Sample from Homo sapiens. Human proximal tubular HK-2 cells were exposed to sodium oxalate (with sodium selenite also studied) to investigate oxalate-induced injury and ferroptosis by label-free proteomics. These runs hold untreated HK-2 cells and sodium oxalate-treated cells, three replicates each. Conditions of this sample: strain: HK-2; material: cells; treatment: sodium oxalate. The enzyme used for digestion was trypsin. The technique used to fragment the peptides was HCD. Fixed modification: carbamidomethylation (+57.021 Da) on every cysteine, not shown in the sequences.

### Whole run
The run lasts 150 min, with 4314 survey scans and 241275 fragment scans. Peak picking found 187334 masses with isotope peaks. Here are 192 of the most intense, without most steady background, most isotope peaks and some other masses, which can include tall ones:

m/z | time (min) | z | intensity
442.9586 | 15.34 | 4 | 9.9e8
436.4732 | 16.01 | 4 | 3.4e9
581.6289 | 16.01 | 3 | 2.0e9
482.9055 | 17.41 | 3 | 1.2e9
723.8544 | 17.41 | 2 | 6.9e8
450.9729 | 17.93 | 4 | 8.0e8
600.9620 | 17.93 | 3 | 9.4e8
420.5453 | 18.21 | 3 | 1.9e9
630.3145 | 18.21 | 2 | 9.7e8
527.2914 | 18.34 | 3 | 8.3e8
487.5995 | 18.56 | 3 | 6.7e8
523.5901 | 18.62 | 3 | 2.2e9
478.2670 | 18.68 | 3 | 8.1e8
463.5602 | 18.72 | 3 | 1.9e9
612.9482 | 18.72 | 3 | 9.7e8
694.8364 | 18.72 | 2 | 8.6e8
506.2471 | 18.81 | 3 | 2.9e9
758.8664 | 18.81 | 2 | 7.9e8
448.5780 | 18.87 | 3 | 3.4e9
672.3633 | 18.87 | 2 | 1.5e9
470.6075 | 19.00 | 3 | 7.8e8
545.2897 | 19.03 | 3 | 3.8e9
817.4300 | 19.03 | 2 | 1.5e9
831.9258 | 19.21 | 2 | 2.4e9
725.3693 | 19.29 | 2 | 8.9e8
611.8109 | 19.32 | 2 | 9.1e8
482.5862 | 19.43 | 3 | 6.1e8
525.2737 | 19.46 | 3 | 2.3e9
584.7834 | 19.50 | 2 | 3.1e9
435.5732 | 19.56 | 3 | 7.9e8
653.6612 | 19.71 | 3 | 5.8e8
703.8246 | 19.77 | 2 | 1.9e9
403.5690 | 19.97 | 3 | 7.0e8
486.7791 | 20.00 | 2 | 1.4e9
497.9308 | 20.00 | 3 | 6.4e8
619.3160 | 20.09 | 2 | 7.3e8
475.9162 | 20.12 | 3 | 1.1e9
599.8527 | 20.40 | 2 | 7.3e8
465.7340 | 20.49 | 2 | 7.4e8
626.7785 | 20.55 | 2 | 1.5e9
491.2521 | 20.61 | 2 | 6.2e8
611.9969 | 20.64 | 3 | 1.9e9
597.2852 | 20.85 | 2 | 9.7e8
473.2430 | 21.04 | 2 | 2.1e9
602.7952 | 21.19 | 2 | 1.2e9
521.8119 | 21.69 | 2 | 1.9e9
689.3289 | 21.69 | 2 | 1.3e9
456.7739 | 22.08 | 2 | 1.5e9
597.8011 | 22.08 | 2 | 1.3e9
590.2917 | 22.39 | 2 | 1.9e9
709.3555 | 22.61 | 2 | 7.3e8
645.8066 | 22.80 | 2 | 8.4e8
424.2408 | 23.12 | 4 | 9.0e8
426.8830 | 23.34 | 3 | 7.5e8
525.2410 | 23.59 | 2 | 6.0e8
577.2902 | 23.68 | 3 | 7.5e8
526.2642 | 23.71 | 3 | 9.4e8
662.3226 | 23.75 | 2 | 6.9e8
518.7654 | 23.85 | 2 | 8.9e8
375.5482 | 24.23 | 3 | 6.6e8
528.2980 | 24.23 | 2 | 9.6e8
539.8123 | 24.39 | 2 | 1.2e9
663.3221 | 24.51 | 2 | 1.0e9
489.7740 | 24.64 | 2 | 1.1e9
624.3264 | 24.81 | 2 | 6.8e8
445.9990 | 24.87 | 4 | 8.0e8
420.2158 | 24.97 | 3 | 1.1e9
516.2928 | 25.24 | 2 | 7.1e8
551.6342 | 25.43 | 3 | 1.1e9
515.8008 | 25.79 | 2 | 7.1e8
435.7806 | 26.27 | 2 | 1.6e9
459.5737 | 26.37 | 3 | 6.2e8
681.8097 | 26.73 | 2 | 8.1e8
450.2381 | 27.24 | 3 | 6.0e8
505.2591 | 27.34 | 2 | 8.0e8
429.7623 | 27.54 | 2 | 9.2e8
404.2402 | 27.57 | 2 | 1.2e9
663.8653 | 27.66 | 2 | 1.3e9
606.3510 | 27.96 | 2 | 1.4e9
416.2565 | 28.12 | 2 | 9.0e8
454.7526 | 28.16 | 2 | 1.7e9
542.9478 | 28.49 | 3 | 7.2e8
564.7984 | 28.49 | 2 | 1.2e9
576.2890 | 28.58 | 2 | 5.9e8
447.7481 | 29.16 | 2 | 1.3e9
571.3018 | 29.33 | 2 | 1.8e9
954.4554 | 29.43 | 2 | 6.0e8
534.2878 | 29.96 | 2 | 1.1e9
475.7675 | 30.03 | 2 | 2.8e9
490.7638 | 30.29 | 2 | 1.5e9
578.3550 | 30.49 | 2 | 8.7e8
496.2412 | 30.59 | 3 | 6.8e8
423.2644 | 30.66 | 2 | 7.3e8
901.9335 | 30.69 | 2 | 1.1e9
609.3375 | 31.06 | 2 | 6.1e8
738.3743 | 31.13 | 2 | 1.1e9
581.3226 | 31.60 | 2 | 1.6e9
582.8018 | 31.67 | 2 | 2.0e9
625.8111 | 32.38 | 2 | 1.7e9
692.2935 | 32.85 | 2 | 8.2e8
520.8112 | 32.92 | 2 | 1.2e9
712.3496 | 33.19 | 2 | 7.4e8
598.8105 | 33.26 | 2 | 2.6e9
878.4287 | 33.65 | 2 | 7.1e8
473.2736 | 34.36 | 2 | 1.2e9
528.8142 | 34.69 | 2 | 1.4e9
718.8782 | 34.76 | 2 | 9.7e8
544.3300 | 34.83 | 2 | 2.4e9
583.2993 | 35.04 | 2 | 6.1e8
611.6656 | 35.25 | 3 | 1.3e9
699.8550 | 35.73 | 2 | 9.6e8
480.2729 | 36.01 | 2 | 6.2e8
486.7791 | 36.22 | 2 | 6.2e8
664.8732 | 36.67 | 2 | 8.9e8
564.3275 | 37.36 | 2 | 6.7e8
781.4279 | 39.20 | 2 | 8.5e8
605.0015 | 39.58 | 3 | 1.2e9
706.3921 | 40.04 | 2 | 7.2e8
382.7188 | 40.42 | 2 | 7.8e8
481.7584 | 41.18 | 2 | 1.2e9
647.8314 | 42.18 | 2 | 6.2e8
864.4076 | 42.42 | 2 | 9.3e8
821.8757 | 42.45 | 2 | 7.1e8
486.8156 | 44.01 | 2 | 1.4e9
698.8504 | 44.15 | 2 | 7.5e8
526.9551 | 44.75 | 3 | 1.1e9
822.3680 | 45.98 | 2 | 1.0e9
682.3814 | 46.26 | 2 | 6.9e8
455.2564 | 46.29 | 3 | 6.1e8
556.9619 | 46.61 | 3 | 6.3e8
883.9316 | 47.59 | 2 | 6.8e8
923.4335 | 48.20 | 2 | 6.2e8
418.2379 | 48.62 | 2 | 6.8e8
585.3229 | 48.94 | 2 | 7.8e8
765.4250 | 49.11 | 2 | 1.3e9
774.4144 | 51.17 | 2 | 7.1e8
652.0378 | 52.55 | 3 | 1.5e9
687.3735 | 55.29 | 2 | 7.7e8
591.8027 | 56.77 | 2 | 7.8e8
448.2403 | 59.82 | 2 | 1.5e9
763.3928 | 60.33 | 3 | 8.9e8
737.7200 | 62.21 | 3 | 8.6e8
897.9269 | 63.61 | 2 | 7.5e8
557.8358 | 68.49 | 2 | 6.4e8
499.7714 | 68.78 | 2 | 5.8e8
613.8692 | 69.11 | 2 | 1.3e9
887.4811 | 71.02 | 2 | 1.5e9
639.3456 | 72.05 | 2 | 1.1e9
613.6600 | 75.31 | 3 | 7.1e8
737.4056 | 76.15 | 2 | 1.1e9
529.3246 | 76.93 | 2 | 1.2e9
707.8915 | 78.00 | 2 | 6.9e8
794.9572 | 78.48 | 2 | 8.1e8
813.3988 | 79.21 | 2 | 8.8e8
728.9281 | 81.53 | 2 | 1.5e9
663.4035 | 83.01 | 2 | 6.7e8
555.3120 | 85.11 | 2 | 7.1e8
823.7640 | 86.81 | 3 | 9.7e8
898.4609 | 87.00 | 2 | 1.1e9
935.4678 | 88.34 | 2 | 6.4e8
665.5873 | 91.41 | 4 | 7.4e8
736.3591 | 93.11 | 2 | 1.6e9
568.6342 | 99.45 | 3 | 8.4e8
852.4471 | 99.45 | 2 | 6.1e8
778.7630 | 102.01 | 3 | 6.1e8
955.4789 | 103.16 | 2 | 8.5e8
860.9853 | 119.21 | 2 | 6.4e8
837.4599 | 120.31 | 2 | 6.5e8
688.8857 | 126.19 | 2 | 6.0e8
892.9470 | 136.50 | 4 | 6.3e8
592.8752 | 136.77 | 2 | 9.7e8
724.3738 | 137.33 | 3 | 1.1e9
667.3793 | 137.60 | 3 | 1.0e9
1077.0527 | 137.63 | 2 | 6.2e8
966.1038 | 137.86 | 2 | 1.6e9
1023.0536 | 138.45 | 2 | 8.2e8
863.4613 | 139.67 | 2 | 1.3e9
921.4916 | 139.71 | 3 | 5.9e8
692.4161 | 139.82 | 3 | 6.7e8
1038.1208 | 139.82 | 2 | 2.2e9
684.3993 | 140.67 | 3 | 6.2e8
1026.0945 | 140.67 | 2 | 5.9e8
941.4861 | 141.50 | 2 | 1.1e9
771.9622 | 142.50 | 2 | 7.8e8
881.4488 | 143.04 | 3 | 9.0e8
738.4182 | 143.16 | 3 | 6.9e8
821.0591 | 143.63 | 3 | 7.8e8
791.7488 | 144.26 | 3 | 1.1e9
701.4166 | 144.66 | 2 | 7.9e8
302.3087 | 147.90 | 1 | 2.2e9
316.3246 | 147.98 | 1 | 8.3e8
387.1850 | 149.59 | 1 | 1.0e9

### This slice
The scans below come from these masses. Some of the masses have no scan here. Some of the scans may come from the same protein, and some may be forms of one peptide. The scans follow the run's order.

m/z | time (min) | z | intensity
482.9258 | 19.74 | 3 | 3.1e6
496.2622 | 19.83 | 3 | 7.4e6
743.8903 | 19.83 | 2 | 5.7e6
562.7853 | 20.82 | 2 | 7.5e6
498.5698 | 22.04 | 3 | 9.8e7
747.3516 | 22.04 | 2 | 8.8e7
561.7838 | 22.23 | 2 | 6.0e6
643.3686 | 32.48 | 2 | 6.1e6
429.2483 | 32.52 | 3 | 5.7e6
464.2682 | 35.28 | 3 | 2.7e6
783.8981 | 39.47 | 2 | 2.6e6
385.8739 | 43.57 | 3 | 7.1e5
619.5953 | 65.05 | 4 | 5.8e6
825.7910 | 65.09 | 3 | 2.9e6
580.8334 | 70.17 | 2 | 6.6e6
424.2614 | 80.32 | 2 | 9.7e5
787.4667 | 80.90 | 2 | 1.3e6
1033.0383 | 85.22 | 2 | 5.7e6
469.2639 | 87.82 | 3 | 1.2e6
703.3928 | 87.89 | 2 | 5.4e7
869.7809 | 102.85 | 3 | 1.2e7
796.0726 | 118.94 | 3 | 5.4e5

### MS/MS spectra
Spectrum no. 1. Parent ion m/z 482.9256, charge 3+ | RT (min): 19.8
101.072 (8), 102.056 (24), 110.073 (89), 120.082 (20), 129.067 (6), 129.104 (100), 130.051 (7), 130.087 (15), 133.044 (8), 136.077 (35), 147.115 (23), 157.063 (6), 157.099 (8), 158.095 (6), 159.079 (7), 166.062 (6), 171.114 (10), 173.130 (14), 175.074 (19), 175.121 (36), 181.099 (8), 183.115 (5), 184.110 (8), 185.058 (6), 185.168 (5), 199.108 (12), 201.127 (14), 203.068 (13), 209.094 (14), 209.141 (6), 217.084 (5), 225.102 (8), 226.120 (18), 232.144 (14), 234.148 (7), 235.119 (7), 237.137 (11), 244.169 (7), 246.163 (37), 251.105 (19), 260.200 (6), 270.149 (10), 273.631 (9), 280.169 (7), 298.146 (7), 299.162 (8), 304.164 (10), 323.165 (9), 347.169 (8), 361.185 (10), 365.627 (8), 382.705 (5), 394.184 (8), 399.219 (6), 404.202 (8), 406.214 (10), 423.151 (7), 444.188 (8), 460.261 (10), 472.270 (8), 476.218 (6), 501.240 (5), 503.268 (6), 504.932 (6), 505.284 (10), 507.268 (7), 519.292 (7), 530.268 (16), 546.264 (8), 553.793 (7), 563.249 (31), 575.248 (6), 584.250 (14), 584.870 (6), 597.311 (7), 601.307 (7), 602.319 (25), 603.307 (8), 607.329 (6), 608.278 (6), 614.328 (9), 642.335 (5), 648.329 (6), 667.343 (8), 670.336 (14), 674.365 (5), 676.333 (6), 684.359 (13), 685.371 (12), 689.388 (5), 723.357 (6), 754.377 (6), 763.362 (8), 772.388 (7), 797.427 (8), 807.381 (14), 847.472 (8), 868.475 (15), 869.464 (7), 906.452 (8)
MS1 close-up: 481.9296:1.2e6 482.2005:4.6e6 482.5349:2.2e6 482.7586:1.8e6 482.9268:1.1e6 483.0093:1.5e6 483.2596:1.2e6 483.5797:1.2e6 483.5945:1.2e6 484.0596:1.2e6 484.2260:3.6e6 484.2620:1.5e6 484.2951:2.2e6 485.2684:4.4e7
Best match: DKPTVVHYLCSK
Estimated probability: 99%
From: Lysosomal phospholipase A and acyltransferase (PLA2G15, Q8NCC3)
Fragment ions: 147.115 [y1] | 234.148 [y2] | 394.184 [y3] | 507.268 [y4] | 670.336 [y5] | 807.381 [y6] | 404.202 [y6++] | 906.452 [y7] | 503.268 [y8++] | 553.793 [y9++] | 602.319 [y10++] | 129.104 [y1-H2O] | 130.087 [y1-NH3] | 226.120 [b2-H2O] | 110.073 [imm(H)] | 133.044 [imm(C(cam))] | 136.077 [imm(Y)]

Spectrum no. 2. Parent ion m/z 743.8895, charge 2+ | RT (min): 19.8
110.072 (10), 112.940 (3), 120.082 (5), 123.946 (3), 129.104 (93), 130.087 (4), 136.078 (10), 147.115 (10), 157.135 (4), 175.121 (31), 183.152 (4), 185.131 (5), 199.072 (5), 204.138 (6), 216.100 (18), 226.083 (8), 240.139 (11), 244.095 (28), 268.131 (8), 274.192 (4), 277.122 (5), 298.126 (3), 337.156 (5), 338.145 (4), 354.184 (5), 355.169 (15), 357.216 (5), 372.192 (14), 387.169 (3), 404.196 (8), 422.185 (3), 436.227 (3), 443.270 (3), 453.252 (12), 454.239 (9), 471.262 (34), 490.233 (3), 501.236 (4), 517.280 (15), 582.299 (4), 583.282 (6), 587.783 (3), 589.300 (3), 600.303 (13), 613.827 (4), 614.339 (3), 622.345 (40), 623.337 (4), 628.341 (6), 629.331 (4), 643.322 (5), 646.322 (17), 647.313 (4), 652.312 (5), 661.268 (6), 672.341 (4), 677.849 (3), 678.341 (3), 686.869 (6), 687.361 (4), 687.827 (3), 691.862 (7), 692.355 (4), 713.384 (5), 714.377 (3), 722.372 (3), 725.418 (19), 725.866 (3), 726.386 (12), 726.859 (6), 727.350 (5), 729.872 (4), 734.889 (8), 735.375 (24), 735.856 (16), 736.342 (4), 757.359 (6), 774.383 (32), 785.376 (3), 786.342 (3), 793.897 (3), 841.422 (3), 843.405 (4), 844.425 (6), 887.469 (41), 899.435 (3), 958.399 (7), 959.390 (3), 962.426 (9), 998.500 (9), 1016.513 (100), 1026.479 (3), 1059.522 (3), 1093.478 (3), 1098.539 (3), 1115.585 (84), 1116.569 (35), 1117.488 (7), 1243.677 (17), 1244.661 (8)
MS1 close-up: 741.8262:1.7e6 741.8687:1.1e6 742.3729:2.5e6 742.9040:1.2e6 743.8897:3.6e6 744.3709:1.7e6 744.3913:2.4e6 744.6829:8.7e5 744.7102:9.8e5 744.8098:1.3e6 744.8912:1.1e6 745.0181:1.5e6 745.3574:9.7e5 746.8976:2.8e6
Best match: NEKVELQELNDR
Estimated probability: 99%
From: Vimentin (VIM, P08670) (or a close relative)
Fragment ions: 175.121 [y1] | 404.196 [y3] | 517.280 [y4] | 646.322 [y5] | 774.383 [y6] | 887.469 [y7] | 1016.513 [y8] | 1115.585 [y9] | 1243.677 [y10] | 622.345 [y10++] | 686.869 [y11++] | 244.095 [b2] | 372.192 [b3] | 471.262 [b4] | 600.303 [b5] | 387.169 [y3-NH3] | 757.359 [y6-NH3] | 998.500 [y8-H2O] | 613.827 [y10-NH3++] | 226.083 [b2-H2O] | 354.184 [b3-H2O] | 355.169 [b3-NH3] | 453.252 [b4-H2O] | 454.239 [b4-NH3] | 582.299 [b5-H2O] | 583.282 [b5-NH3] | 216.100 [a2] | 443.270 [a4] | 734.889 [parent-H2O++] | 735.375 [parent-NH3++] | 357.216 [int(EKV)]

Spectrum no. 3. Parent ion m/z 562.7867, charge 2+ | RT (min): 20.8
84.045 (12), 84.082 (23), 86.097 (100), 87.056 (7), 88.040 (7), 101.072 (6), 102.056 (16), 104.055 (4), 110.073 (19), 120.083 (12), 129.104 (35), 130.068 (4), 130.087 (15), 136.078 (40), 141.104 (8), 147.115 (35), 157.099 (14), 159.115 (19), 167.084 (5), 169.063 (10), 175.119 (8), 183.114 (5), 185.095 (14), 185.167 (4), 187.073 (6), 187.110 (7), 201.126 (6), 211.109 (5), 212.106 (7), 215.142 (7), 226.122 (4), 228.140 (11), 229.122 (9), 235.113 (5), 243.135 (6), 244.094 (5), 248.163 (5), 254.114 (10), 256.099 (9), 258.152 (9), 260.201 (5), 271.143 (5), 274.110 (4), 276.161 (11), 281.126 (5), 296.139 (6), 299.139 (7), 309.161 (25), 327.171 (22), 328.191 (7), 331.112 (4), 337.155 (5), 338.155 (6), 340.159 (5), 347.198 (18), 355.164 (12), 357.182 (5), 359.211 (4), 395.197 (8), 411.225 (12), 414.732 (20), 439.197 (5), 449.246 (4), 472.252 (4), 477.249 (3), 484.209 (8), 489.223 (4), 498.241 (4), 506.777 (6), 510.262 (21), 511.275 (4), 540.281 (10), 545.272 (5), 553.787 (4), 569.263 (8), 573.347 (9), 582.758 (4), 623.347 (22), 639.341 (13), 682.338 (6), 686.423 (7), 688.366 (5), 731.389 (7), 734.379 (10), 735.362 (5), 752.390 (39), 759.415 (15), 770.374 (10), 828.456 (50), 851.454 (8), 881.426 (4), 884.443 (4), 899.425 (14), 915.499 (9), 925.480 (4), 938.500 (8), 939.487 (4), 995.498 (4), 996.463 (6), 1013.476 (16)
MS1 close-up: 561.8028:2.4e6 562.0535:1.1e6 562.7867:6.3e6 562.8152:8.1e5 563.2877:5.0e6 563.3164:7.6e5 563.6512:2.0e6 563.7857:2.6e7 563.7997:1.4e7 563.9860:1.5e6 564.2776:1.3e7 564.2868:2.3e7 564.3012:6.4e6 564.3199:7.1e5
Best match: EGSVELYAEK
Estimated probability: 99%
From: Small ribosomal subunit protein uS3 (RPS3, P23396)
Fragment ions: 147.115 [y1] | 276.161 [y2] | 347.198 [y3] | 510.262 [y4] | 623.347 [y5] | 752.390 [y6] | 851.454 [y7] | 938.500 [y8] | 995.498 [y9] | 187.073 [b2] | 274.110 [b3] | 129.104 [y1-H2O] | 130.087 [y1-NH3] | 258.152 [y2-H2O] | 734.379 [y6-H2O] | 735.362 [y6-NH3] | 169.063 [b2-H2O] | 256.099 [b3-H2O] | 355.164 [b4-H2O] | 484.209 [b5-H2O] | 102.056 [a1] | 553.787 [parent-H2O++] | 84.045 [imm(E-H2O)] | 84.082 [imm(K-NH3)] | 86.097 [imm(L/I)] | 136.078 [imm(Y)]

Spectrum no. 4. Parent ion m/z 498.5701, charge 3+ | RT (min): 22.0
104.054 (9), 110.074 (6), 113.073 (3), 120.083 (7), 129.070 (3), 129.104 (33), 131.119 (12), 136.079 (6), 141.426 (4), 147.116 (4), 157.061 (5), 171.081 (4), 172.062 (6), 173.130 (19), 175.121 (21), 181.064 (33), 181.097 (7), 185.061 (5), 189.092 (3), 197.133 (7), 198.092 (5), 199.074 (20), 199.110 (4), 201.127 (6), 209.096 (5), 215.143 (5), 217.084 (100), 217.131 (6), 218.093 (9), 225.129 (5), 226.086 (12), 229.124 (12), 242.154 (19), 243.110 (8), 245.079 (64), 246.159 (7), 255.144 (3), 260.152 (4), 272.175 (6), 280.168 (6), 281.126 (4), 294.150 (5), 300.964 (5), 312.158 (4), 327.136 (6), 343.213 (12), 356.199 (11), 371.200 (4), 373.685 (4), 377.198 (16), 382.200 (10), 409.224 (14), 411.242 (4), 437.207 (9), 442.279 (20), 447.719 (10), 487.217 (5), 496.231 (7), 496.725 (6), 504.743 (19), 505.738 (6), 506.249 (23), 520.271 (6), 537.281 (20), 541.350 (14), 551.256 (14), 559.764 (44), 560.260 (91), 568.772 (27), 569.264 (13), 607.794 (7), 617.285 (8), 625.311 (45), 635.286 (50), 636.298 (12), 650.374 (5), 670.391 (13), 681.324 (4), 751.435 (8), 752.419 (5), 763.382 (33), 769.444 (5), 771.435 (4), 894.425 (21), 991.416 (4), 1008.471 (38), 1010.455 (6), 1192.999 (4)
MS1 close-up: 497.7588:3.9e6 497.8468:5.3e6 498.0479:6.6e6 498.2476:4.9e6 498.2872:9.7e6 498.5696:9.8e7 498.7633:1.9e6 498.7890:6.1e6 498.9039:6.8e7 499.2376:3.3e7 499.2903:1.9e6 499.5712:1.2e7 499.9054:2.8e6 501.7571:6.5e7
Best match: DEIQNMKEEMAR
Estimated probability: 99%
From: Vimentin (VIM, P08670)
Fragment ions: 175.121 [y1] | 246.159 [y2] | 377.198 [y3] | 506.249 [y4] | 635.286 [y5] | 763.382 [y6] | 382.200 [y6++] | 894.425 [y7] | 447.719 [y7++] | 1008.471 [y8] | 504.743 [y8++] | 568.772 [y9++] | 625.311 [y10++] | 245.079 [b2] | 617.285 [y5-H2O] | 373.685 [y6-NH3++] | 496.231 [y8-NH3++] | 559.764 [y9-H2O++] | 560.260 [y9-NH3++] | 681.324 [y11-NH3++] | 217.084 [a2] | 242.154 [int(IQ)] | 243.110 [int(QN)] | 356.199 [int(IQN)] | 104.054 [imm(M)]

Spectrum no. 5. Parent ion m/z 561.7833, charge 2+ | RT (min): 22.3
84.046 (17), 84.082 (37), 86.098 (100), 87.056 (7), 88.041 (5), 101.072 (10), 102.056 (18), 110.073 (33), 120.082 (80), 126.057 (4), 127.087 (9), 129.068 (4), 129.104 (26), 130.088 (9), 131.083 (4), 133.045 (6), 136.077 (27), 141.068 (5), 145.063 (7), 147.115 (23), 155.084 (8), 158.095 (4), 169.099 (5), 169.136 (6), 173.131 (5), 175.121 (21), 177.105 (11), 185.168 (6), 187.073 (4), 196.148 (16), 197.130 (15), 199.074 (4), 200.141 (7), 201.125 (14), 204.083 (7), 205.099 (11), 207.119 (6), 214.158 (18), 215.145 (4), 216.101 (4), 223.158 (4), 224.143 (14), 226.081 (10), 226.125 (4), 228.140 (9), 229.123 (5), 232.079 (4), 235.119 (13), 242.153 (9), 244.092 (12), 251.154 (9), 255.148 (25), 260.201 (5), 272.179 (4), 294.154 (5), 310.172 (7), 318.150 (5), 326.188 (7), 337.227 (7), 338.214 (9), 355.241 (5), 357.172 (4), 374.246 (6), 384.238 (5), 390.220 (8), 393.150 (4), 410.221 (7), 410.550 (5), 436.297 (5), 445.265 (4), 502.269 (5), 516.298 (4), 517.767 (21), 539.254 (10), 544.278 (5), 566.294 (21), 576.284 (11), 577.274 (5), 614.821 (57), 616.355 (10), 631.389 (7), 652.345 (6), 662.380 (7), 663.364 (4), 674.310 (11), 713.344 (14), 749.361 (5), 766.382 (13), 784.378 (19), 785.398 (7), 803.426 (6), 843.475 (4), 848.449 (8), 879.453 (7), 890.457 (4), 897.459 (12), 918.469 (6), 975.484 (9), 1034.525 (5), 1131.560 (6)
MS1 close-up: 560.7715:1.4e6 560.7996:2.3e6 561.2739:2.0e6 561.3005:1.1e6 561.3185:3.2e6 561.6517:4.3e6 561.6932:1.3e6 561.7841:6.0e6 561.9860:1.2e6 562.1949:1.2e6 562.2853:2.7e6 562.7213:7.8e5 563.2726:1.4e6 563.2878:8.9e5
Best match: FGDGDGTVNLK
Estimated probability: 90%
From: Lysosomal phospholipase A and acyltransferase (PLA2G15, Q8NCC3)
Fragment ions: 147.115 [y1] | 260.201 [y2] | 374.246 [y3] | 631.389 [y6] | 803.426 [y8] | 918.469 [y9] | 975.484 [y10] | 205.099 [b2] | 129.104 [y1-H2O] | 130.088 [y1-NH3] | 177.105 [a2] | 84.082 [imm(K-NH3)] | 86.098 [imm(L/I)] | 87.056 [imm(N)] | 88.041 [imm(D)] | 120.082 [imm(F)]

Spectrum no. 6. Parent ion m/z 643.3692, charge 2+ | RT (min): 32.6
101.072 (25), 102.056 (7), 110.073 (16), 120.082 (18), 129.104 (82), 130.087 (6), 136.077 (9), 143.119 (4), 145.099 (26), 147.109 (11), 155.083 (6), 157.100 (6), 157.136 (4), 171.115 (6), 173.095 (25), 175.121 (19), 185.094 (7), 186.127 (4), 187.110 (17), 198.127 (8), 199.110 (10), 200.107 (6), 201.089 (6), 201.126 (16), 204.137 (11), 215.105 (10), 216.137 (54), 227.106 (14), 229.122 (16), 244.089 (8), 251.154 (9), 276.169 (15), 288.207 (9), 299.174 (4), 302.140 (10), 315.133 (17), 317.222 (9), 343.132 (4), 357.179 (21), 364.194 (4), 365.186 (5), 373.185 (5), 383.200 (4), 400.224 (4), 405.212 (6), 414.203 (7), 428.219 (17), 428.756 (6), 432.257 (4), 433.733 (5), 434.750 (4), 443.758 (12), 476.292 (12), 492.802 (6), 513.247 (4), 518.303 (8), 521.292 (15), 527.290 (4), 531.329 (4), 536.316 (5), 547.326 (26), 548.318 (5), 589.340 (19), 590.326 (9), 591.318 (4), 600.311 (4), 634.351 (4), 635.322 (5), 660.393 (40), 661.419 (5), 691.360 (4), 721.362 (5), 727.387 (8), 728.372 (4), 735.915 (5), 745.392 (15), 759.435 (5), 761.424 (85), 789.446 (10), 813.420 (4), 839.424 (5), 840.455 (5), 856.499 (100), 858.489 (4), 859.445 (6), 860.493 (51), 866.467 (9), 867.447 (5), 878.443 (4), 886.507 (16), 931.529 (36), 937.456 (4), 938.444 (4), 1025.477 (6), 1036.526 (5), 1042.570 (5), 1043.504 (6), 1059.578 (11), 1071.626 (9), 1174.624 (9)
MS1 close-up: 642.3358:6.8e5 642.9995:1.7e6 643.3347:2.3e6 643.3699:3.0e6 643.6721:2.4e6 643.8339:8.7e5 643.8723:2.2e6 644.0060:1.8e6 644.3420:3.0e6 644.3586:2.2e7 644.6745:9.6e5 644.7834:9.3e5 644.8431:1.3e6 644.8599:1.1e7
Best match: DVSKPDLTAALR
Estimated probability: 99%
From: Vimentin (VIM, P08670)
Fragment ions: 175.121 [y1] | 288.207 [y2] | 531.329 [y5] | 759.435 [y7] | 856.499 [y8] | 428.756 [y8++] | 492.802 [y9++] | 1071.626 [y10] | 536.316 [y10++] | 215.105 [b2] | 302.140 [b3] | 527.290 [b5] | 839.424 [b8-NH3] | 187.110 [a2]

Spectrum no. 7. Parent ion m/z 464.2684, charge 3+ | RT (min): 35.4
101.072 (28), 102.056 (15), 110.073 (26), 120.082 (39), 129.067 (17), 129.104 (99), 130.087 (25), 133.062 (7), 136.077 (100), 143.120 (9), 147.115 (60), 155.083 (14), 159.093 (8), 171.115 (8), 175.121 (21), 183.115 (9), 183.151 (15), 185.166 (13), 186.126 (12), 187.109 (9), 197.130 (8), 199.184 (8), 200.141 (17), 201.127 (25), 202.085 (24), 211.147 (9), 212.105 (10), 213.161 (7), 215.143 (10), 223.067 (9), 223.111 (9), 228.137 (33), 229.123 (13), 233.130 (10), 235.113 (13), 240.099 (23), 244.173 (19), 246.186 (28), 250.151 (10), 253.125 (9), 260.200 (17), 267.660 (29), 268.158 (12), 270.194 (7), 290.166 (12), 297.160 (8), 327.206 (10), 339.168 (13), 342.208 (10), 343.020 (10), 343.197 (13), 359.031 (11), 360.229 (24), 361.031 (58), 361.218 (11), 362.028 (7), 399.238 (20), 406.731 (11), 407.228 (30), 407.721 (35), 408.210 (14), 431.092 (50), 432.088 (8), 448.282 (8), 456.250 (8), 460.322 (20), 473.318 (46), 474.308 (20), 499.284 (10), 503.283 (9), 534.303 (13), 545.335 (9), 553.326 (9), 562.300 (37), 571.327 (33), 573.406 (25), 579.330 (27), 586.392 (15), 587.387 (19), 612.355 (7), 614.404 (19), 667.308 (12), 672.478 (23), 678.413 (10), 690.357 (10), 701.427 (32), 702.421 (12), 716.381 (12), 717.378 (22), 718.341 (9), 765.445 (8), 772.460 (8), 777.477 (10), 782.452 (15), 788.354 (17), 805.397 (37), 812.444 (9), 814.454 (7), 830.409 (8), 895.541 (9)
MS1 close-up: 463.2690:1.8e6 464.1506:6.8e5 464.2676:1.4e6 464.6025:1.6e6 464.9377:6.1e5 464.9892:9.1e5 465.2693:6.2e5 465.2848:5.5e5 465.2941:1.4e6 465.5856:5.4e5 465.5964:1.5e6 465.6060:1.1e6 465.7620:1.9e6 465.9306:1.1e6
Best match: LREYQDLLNVK
Estimated probability: 99%
From: Vimentin (VIM, P08670) (or a close relative)
Fragment ions: 147.115 [y1] | 246.186 [y2] | 360.229 [y3] | 473.318 [y4] | 586.392 [y5] | 701.427 [y6] | 270.194 [b2] | 399.238 [b3] | 562.300 [b4] | 690.357 [b5] | 805.397 [b6] | 129.104 [y1-H2O] | 130.087 [y1-NH3] | 343.197 [y3-NH3] | 342.208 [y6-H2O++] | 812.444 [y7-NH3] | 406.731 [y7-NH3++] | 788.354 [b6-NH3] | 327.206 [int(LNV)] | 456.250 [int(DLLN)] | 101.072 [imm(Q)] | 102.056 [imm(E)] | 136.077 [imm(Y)]

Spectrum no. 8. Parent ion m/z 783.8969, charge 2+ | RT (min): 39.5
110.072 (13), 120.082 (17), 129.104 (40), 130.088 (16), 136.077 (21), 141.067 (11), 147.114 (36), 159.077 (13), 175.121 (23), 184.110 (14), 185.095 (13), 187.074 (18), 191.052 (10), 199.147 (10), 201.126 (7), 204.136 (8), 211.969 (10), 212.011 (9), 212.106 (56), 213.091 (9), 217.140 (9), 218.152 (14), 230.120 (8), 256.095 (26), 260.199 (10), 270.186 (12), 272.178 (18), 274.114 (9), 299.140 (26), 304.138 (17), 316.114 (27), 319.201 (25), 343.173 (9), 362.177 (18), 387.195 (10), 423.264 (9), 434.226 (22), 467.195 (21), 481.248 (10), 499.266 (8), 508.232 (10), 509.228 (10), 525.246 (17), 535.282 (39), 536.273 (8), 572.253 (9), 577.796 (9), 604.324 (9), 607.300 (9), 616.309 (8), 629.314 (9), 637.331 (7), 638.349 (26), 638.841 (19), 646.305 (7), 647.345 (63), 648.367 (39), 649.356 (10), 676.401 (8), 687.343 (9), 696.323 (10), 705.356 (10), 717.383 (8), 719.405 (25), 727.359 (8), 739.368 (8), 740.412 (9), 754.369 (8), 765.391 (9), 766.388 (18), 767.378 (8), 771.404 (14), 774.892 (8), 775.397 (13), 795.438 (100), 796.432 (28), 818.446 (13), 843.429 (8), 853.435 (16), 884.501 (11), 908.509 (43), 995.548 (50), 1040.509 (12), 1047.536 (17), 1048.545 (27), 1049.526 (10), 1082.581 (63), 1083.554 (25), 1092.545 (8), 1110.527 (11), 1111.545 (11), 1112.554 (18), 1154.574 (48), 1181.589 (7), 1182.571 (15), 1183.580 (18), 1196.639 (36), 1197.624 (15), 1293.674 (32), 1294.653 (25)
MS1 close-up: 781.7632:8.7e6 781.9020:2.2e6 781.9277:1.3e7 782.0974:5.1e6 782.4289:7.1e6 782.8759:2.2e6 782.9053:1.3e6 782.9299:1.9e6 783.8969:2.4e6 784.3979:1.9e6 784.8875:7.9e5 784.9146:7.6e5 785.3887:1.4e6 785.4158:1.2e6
Best match: ASDPNSSIFLTDTAK
Estimated probability: 99%
From: Tryptophan--tRNA ligase, cytoplasmic (WARS1, P23381)
Fragment ions: 147.114 [y1] | 218.152 [y2] | 319.201 [y3] | 434.226 [y4] | 535.282 [y5] | 648.367 [y6] | 795.438 [y7] | 908.509 [y8] | 995.548 [y9] | 1082.581 [y10] | 1196.639 [y11] | 1293.674 [y12] | 647.345 [y12++] | 159.077 [b2] | 129.104 [y1-H2O] | 130.088 [y1-NH3] | 201.126 [y2-NH3] | 638.349 [y12-H2O++] | 638.841 [y12-NH3++] | 739.368 [y14-H2O++] | 141.067 [b2-H2O] | 256.095 [b3-H2O] | 467.195 [b5-H2O] | 774.892 [parent-H2O++] | 299.140 [int(PNS)] | 120.082 [imm(F)] | 775.397 [parent-H2O++ isotope]

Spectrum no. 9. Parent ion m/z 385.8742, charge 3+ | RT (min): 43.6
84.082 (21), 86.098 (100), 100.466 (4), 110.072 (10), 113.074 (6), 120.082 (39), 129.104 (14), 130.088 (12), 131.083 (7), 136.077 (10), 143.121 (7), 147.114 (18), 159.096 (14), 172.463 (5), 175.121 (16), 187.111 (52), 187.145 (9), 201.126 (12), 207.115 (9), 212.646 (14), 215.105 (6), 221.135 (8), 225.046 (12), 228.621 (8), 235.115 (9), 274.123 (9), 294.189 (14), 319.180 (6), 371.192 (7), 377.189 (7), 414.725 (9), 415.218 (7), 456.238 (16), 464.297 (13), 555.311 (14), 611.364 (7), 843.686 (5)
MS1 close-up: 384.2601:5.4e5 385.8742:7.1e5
Best match: DVLSWVHGSR
Estimated probability: 99%
From: Glutathione hydrolase 7 (GGT7, Q9UJ14)
Fragment ions: 175.121 [y1] | 319.180 [y3] | 456.238 [y4] | 228.621 [y4++] | 555.311 [y5] | 371.192 [y6++] | 215.105 [b2] | 415.218 [b4] | 187.111 [a2] | 201.126 [int(LS)] | 274.123 [int(SW)] | 86.098 [imm(L/I)] | 110.072 [imm(H)] | 159.096 [imm(W)]

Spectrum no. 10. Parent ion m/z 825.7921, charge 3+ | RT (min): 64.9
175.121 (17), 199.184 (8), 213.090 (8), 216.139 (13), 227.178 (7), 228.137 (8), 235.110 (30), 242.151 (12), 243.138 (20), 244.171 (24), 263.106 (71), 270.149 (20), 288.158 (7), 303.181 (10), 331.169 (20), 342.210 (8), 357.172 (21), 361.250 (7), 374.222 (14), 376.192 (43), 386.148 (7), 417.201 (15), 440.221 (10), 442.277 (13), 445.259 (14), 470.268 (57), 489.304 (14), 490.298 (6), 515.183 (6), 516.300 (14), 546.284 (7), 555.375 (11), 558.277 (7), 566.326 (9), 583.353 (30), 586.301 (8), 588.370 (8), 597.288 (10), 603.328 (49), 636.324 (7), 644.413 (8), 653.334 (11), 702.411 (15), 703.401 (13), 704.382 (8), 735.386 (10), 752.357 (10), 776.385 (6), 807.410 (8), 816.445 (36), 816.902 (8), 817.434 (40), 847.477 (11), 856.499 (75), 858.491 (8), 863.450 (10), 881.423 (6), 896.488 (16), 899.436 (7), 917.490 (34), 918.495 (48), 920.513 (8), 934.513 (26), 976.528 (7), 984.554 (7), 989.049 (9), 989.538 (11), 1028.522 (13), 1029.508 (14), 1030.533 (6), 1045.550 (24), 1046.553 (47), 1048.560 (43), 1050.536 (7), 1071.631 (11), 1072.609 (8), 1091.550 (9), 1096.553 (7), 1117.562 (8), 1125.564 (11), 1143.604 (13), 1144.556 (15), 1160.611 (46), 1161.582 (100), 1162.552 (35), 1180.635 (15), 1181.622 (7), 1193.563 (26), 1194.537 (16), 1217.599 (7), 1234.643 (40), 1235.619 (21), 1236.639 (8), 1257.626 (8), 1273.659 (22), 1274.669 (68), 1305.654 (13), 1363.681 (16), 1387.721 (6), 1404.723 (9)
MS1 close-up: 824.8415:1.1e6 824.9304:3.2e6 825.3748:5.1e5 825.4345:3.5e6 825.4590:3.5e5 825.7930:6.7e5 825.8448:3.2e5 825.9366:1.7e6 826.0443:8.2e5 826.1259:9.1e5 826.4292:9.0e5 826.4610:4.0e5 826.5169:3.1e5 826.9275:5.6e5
Compared with scan 6, the neutral mass is about 1189.63 Da heavier. Shared peaks include scan 6's y1, y8 and y10. Shifted by that mass: scan 6's b2 to 1404.723 (b12 here).
Best match: IQEQHVQIDVDVSKPDLTAALR
Estimated probability: 90%
From: Vimentin (VIM, P08670)
Fragment ions: 175.121 [y1] | 644.413 [y6] | 856.499 [y8] | 1071.631 [y10] | 920.513 [y17++] | 989.049 [y18++] | 1181.622 [y21++] | 242.151 [b2] | 636.324 [b5] | 735.386 [b6] | 863.450 [b7] | 976.528 [b8] | 1091.550 [b9] | 546.284 [b9++] | 1305.654 [b11] | 653.334 [b11++] | 1404.723 [b12] | 342.210 [y3-NH3] | 1387.721 [b12-NH3] | 1050.536 [b19-NH3++]

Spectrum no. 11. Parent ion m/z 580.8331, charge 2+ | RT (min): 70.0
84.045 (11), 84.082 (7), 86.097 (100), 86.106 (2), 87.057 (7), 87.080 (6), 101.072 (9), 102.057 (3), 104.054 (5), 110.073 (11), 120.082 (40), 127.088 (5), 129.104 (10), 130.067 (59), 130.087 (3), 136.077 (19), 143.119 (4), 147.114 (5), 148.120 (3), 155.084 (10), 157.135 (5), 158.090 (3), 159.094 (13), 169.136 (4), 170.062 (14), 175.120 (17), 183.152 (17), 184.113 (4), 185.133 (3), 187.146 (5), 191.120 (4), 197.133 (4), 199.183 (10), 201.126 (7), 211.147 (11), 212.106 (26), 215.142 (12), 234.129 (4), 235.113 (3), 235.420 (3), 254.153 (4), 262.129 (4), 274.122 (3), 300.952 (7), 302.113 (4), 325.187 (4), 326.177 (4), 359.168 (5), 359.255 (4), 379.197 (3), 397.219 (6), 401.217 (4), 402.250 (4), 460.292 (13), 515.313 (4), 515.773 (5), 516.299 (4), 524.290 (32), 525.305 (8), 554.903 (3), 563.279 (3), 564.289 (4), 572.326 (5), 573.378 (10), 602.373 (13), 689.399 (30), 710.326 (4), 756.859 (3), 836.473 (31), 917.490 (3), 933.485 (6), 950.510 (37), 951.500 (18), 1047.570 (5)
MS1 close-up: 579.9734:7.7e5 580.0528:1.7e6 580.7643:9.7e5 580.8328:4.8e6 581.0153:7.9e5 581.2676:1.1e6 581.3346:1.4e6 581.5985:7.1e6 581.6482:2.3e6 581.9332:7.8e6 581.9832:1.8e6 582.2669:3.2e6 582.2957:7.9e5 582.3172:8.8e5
Best match: LPNFSSLNLR
Estimated probability: 99%
From: Vimentin (VIM, P08670)
Fragment ions: 175.120 [y1] | 402.250 [y3] | 602.373 [y5] | 689.399 [y6] | 836.473 [y7] | 950.510 [y8] | 1047.570 [y9] | 524.290 [y9++] | 211.147 [b2] | 325.187 [b3] | 158.090 [y1-NH3] | 933.485 [y8-NH3] | 515.773 [y9-NH3++] | 183.152 [a2] | 572.326 [parent-NH3++] | 201.126 [int(SL)] | 212.106 [int(PN)] | 235.113 [int(FS)] | 86.097 [imm(L/I)] | 87.057 [imm(N)] | 120.082 [imm(F)]

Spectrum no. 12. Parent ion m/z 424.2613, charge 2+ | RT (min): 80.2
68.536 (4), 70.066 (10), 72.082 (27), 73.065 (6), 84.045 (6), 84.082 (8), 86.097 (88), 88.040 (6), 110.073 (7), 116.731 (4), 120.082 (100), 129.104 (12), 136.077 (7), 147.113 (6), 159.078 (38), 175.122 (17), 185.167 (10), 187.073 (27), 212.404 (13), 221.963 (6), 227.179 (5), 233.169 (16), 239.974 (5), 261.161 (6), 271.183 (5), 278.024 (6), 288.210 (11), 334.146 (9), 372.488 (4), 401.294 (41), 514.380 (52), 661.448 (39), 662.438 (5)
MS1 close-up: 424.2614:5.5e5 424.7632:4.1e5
Best match: DAFLLLR
Estimated probability: 95%
From: Syntaxin-16 (STX16, O14662)
Fragment ions: 175.122 [y1] | 288.210 [y2] | 401.294 [y3] | 514.380 [y4] | 661.448 [y5] | 187.073 [b2] | 334.146 [b3] | 271.183 [y2-NH3] | 88.040 [a1] | 159.078 [a2] | 227.179 [int(LL)] | 233.169 [int(FL-CO)] | 261.161 [int(FL)] | 86.097 [imm(L/I)] | 120.082 [imm(F)]

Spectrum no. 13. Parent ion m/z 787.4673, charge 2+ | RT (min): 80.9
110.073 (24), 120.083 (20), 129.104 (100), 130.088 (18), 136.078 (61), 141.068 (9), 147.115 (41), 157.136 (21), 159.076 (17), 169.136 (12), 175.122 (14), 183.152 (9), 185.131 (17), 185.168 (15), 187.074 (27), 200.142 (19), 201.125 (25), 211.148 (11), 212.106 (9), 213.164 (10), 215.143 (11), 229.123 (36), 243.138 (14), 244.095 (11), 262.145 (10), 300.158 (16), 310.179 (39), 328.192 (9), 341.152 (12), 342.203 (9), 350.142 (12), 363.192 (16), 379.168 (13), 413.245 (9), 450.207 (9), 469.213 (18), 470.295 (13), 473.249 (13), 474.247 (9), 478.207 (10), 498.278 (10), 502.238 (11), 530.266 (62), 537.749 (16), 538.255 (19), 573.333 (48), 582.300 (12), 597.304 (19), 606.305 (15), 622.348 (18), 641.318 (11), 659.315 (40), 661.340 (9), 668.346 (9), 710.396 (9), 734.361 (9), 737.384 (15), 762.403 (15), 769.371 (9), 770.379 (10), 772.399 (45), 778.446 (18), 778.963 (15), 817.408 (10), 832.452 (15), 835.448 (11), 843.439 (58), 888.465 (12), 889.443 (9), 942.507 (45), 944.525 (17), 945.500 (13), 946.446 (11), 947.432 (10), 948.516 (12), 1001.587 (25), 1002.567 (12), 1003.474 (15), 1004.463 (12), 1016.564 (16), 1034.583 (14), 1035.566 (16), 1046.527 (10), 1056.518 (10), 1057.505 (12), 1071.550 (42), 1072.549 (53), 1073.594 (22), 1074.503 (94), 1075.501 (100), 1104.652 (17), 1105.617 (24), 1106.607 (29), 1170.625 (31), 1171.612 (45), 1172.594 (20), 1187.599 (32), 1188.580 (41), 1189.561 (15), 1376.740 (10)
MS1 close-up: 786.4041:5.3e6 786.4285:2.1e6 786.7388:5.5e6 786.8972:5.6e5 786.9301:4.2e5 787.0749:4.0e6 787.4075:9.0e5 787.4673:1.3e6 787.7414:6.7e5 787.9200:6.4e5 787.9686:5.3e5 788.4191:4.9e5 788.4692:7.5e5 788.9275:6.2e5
Best match: KPLMGVIYVPLTDK
Estimated probability: 55%
From: Protein-L-isoaspartate(D-aspartate) O-methyltransferase (PCMT1, P22061), if the peptide is right
Fragment ions: 147.115 [y1] | 262.145 [y2] | 363.192 [y3] | 573.333 [y5] | 1104.652 [y10] | 1001.587 [b9] | 129.104 [y1-H2O] | 130.088 [y1-NH3] | 778.963 [parent-NH3++] | 136.078 [imm(Y)]

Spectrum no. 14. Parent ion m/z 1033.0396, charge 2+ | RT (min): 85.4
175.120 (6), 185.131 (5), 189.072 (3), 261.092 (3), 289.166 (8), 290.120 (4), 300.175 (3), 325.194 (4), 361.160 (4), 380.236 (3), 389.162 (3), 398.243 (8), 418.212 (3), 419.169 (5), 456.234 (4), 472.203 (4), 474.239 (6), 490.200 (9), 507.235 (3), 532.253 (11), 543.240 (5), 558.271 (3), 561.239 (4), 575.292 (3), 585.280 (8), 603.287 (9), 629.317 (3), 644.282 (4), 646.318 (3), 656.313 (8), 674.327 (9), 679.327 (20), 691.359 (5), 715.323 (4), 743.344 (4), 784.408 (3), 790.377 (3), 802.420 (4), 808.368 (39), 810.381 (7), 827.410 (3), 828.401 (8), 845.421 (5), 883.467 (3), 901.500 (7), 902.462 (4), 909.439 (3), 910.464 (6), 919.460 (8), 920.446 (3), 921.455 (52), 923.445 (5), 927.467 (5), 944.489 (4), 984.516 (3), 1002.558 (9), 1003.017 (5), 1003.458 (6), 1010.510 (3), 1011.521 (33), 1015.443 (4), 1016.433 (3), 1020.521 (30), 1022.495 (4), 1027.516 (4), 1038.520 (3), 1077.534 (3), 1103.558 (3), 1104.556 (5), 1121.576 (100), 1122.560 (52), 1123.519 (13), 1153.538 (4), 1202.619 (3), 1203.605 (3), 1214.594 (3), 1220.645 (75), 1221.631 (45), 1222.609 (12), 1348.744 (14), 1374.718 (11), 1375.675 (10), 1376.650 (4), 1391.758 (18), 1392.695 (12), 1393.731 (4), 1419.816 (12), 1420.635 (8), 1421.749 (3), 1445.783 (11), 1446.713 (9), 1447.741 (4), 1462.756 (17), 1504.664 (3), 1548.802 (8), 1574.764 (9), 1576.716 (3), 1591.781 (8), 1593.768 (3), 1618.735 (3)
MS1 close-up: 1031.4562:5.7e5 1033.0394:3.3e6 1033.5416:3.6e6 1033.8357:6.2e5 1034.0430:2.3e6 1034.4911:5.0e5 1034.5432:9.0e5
Best match: none found

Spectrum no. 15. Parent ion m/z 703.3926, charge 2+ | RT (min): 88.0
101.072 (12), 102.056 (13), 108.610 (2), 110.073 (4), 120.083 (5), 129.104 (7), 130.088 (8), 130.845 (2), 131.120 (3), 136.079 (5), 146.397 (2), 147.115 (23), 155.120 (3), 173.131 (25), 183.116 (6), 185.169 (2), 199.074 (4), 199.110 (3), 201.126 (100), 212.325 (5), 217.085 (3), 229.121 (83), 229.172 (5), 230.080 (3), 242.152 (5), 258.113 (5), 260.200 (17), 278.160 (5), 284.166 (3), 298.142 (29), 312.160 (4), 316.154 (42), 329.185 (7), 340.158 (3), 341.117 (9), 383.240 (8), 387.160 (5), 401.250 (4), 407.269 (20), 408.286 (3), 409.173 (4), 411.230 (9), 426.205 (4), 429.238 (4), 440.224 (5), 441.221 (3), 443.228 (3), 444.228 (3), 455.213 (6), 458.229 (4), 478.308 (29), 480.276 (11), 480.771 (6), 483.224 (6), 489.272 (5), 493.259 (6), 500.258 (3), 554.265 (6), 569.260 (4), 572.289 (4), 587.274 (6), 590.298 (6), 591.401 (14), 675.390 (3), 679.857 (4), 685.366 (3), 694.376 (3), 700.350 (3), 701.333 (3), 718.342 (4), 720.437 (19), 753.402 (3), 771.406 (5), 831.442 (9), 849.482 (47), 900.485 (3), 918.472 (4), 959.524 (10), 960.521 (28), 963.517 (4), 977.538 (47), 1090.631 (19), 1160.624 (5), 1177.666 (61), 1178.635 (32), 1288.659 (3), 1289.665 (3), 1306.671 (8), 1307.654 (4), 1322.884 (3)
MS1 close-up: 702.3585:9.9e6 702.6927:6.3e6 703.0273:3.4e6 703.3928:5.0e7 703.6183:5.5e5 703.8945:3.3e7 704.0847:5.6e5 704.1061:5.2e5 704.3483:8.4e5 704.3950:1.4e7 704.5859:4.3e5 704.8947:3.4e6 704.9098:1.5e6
Best match: VESLQEEIAFLK
Estimated probability: 99%
From: Vimentin (VIM, P08670)
Fragment ions: 147.115 [y1] | 260.200 [y2] | 407.269 [y3] | 478.308 [y4] | 591.401 [y5] | 720.437 [y6] | 849.482 [y7] | 977.538 [y8] | 489.272 [y8++] | 1090.631 [y9] | 1177.666 [y10] | 229.121 [b2] | 316.154 [b3] | 429.238 [b4] | 129.104 [y1-H2O] | 130.088 [y1-NH3] | 959.524 [y8-H2O] | 960.521 [y8-NH3] | 480.276 [y8-H2O++] | 1160.624 [y10-NH3] | 1289.665 [y11-NH3] | 298.142 [b3-H2O] | 411.230 [b4-H2O] | 201.126 [a2] | 694.376 [parent-H2O++] | 199.074 [int(ES-H2O)] | 217.085 [int(ES)] | 242.152 [int(LQ)] | 258.113 [int(QE)] | 329.185 [int(SLQ)] | 458.229 [int(ESLQ)] | 101.072 [imm(Q)] | 102.056 [imm(E)] | 120.083 [imm(F)]

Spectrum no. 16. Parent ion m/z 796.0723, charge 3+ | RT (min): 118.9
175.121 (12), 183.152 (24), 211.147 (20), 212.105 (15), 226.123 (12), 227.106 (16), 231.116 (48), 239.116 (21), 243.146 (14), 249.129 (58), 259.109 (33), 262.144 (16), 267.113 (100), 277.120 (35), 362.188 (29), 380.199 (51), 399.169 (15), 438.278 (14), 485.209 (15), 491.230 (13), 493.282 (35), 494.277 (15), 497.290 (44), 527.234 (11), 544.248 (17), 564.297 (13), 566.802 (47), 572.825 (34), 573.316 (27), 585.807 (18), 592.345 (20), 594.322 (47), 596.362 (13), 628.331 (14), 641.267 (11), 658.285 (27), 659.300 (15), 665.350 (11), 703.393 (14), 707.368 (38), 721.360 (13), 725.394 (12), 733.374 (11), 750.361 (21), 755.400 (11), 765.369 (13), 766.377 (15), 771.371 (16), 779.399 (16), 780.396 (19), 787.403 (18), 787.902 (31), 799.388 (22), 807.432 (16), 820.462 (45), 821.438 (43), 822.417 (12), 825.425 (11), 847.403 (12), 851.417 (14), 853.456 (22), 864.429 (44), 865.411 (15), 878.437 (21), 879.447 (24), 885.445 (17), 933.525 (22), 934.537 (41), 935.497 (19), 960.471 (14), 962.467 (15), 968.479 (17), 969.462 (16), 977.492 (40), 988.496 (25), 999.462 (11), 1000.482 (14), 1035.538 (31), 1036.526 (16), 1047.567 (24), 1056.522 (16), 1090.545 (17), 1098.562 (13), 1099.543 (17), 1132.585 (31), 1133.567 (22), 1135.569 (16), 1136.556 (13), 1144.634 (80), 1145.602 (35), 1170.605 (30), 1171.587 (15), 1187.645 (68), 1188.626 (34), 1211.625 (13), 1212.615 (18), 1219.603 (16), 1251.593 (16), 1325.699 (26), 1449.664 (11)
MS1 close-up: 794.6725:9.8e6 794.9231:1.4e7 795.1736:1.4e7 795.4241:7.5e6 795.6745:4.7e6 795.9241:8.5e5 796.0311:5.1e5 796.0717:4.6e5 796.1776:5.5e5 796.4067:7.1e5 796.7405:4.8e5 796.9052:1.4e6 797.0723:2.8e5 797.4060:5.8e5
Best match: CTHILSLYFPWDGAEVPPQR
Estimated probability: 85%
From: Metaxin-1 (MTX1, Q13505)
Fragment ions: 175.121 [y1] | 497.290 [y4] | 596.362 [y5] | 725.394 [y6] | 853.456 [y8] | 968.479 [y9] | 1251.593 [y11] | 825.425 [b7] | 988.496 [b8] | 1135.569 [b9] | 779.399 [y7-NH3] | 1136.556 [y10-H2O] | 807.432 [b7-H2O]

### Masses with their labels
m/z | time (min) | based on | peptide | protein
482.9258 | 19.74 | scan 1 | DKPTVVHYLCSK | PLA2G15
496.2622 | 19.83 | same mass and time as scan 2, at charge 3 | NEKVELQELNDR | VIM (or a close relative)
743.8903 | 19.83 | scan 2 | NEKVELQELNDR | VIM (or a close relative)
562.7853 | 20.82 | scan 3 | EGSVELYAEK | RPS3
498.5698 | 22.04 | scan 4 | DEIQNMKEEMAR | VIM
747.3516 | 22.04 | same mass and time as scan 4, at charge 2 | DEIQNMKEEMAR | VIM
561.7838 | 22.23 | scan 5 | FGDGDGTVNLK | PLA2G15
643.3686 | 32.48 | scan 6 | DVSKPDLTAALR | VIM
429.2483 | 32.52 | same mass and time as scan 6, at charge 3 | DVSKPDLTAALR | VIM
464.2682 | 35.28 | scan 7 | LREYQDLLNVK | VIM (or a close relative)
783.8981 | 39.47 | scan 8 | ASDPNSSIFLTDTAK | WARS1
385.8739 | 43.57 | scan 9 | DVLSWVHGSR | GGT7
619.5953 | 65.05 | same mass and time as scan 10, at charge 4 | IQEQHVQIDVDVSKPDLTAALR | VIM
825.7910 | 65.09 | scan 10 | IQEQHVQIDVDVSKPDLTAALR | VIM
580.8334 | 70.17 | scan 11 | LPNFSSLNLR | VIM
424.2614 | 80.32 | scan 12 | DAFLLLR | STX16
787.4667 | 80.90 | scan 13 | KPLMGVIYVPLTDK (uncertain) | PCMT1, if the peptide is right
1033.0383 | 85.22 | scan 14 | unassigned | -
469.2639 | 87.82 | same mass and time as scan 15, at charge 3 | VESLQEEIAFLK | VIM
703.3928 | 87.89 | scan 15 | VESLQEEIAFLK | VIM
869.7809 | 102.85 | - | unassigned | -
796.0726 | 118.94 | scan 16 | CTHILSLYFPWDGAEVPPQR | MTX1

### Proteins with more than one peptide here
- Scans 1 and 5: 2 peptides of Lysosomal phospholipase A and acyltransferase (PLA2G15, Q8NCC3). These scans cover residues 56-67 and 356-366 of its 412 residues.
- Scans 2, 4, 6, 7, 10, 11 and 15: 7 peptides of Vimentin (VIM, P08670). These scans cover residues 102-113, 224-235, 249-270, 367-378, 380-390 and 415-424 of its 466 residues. 2 of the peptides could also come from a close relative.